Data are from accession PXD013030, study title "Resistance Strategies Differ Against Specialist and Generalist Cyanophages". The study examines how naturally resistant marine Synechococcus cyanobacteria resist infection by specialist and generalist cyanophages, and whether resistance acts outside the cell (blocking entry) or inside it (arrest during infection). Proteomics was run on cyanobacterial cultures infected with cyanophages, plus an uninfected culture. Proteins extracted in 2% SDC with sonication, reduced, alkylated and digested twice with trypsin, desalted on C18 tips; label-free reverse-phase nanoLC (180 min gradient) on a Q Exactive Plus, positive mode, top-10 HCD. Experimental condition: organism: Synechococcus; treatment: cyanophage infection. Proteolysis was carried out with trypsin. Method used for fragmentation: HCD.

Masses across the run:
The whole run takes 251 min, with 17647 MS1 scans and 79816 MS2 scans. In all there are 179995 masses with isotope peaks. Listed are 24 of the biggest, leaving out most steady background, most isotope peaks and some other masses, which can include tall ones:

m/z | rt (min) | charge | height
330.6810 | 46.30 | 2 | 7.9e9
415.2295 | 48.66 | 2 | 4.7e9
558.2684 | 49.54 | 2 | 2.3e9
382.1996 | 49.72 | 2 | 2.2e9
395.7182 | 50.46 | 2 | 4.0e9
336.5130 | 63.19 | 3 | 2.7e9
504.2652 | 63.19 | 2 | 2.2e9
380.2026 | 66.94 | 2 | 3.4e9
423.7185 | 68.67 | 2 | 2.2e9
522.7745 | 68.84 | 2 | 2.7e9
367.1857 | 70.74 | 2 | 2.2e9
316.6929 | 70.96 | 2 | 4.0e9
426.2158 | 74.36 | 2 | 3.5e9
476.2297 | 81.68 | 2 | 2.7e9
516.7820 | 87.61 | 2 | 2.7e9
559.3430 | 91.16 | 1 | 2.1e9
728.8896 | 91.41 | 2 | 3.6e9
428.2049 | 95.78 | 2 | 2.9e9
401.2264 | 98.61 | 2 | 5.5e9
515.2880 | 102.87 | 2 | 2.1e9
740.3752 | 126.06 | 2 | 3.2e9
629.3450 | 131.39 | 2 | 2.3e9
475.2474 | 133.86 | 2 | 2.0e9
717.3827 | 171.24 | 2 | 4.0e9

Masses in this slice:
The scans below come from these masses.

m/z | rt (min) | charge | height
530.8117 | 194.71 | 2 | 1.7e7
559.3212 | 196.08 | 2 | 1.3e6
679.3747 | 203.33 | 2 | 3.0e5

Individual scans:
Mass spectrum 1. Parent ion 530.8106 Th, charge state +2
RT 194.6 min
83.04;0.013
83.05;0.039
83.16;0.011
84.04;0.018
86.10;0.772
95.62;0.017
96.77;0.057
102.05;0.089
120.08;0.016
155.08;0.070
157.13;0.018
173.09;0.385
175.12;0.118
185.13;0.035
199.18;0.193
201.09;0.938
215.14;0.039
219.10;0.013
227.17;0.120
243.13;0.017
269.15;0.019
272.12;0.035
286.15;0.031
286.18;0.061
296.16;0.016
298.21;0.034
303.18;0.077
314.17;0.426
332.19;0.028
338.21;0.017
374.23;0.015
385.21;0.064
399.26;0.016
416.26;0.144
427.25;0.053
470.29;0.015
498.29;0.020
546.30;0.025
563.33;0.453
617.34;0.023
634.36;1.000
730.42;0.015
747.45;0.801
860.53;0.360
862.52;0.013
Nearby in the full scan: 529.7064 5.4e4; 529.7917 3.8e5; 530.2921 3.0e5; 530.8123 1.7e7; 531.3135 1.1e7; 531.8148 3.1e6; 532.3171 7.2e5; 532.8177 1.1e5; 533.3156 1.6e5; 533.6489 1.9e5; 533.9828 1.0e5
Fragment annotation:
84.04 → immonium E-H2O
86.10 → immonium L/I
102.05 → immonium E
120.08 → immonium F
157.13 → int. LA-CO
173.09 → a2+
175.12 → y1+
185.13 → int. LA
199.18 → int. IL-CO
201.09 → b2+
215.14 → int. EI-CO
227.17 → int. IL
243.13 → int. EI
286.15 → y2-NH3+
286.18 → a3+
296.16 → b3-H2O+
298.21 → int. ILA
303.18 → y2+
314.17 → b3+
332.19 → int. LAF
374.23 → y6++
416.26 → y3+
427.25 → b4+
470.29 → a5+
498.29 → b5+
546.30 → y4-NH3+
563.33 → y4+
617.34 → y5-NH3+
634.36 → y5+
730.42 → y6-NH3+
747.45 → y6+
860.53 → y7+
Proposed peptide: AEILAFLQR
Estimated confidence: near certain

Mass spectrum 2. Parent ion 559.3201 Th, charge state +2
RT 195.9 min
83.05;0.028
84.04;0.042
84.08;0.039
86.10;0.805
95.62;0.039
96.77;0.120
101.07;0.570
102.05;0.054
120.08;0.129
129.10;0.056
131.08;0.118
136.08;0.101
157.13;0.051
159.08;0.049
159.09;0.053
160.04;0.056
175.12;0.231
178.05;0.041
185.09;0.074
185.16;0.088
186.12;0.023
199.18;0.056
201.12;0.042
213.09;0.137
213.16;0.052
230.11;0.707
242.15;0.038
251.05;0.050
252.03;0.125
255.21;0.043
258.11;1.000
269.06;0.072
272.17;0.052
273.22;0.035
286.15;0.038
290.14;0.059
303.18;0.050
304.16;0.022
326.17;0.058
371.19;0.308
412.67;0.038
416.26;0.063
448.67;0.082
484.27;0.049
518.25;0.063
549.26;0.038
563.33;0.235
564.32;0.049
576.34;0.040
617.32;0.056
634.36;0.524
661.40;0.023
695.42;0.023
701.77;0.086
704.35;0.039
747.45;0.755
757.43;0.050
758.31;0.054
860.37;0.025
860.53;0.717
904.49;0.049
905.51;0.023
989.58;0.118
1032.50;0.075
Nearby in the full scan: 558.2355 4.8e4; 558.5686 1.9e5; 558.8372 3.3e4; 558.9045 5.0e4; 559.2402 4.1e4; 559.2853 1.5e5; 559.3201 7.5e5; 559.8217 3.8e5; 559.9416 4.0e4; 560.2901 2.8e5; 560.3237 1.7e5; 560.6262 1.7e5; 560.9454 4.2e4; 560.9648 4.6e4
Compared with scan 1, this peptide measures about 57.02 Da heavier. Recurring here: that scan's y1+, y2+, y3+, y4+, y5+, y6+ and y7+. Shifted by that mass: scan 1's b2+ to 258.11, b3+ to 371.19, b4+ to 484.27.
Fragment annotation:
84.04 → immonium E-H2O
86.10 → immonium L/I
101.07 → a1+
102.05 → immonium E
120.08 → immonium F
175.12 → y1+
230.11 → a2+
242.15 → int. LQ
258.11 → b2+
286.15 → y2-NH3+
303.18 → y2+
371.19 → b3+
416.26 → y3+
484.27 → b4+
563.33 → y4+
634.36 → y5+
747.45 → y6+
860.53 → y7+
989.58 → y8+
Proposed peptide: (cam)-AEILAFLQR
Estimated confidence: likely

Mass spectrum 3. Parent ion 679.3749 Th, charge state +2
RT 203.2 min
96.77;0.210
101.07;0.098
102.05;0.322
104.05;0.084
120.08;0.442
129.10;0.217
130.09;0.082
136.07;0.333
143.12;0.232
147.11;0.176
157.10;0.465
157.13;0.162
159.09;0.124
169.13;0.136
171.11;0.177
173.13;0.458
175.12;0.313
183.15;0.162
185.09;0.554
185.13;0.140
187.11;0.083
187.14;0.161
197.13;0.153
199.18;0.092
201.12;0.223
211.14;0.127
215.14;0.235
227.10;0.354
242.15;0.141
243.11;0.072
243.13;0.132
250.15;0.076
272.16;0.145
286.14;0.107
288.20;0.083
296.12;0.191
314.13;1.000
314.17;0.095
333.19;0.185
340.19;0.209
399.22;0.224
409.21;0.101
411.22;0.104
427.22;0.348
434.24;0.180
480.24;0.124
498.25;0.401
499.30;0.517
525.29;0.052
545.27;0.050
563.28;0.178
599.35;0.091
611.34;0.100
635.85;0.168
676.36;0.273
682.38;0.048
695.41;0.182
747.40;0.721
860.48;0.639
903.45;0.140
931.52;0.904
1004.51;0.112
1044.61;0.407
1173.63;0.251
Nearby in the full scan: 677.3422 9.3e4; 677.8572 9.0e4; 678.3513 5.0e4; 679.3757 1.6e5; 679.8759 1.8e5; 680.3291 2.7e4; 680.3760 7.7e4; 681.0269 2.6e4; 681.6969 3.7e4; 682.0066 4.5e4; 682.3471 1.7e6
Fragment annotation:
102.05 → immonium E
129.10 → y1-H2O+
130.09 → y1-NH3+
147.11 → y1+
157.10 → a2+
157.13 → int. LA-CO
159.09 → immonium W
185.09 → b2+
185.13 → int. LA
215.14 → int. EL-CO
227.10 → int. PE
243.13 → int. EL
286.14 → a3+
296.12 → b3-H2O+
314.13 → b3+
314.17 → int. ELA
333.19 → y2+
340.19 → int. PEL
399.22 → a4+
409.21 → b4-H2O+
411.22 → int. PELA
427.22 → b4+
434.24 → y3+
480.24 → b5-H2O+
498.25 → b5+
545.27 → y4-H2O+
563.28 → y4+
611.34 → b6+
635.85 → y11++
676.36 → y5+
682.38 → b7+
747.40 → y6+
860.48 → y7+
931.52 → y8+
1044.61 → y9+
1173.63 → y10+
Proposed peptide: SPELAIALETWK
Estimated confidence: near certain

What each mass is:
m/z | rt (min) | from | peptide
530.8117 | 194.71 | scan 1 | AEILAFLQR
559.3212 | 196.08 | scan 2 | (cam)-AEILAFLQR (uncertain)
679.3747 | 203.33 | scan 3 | SPELAIALETWK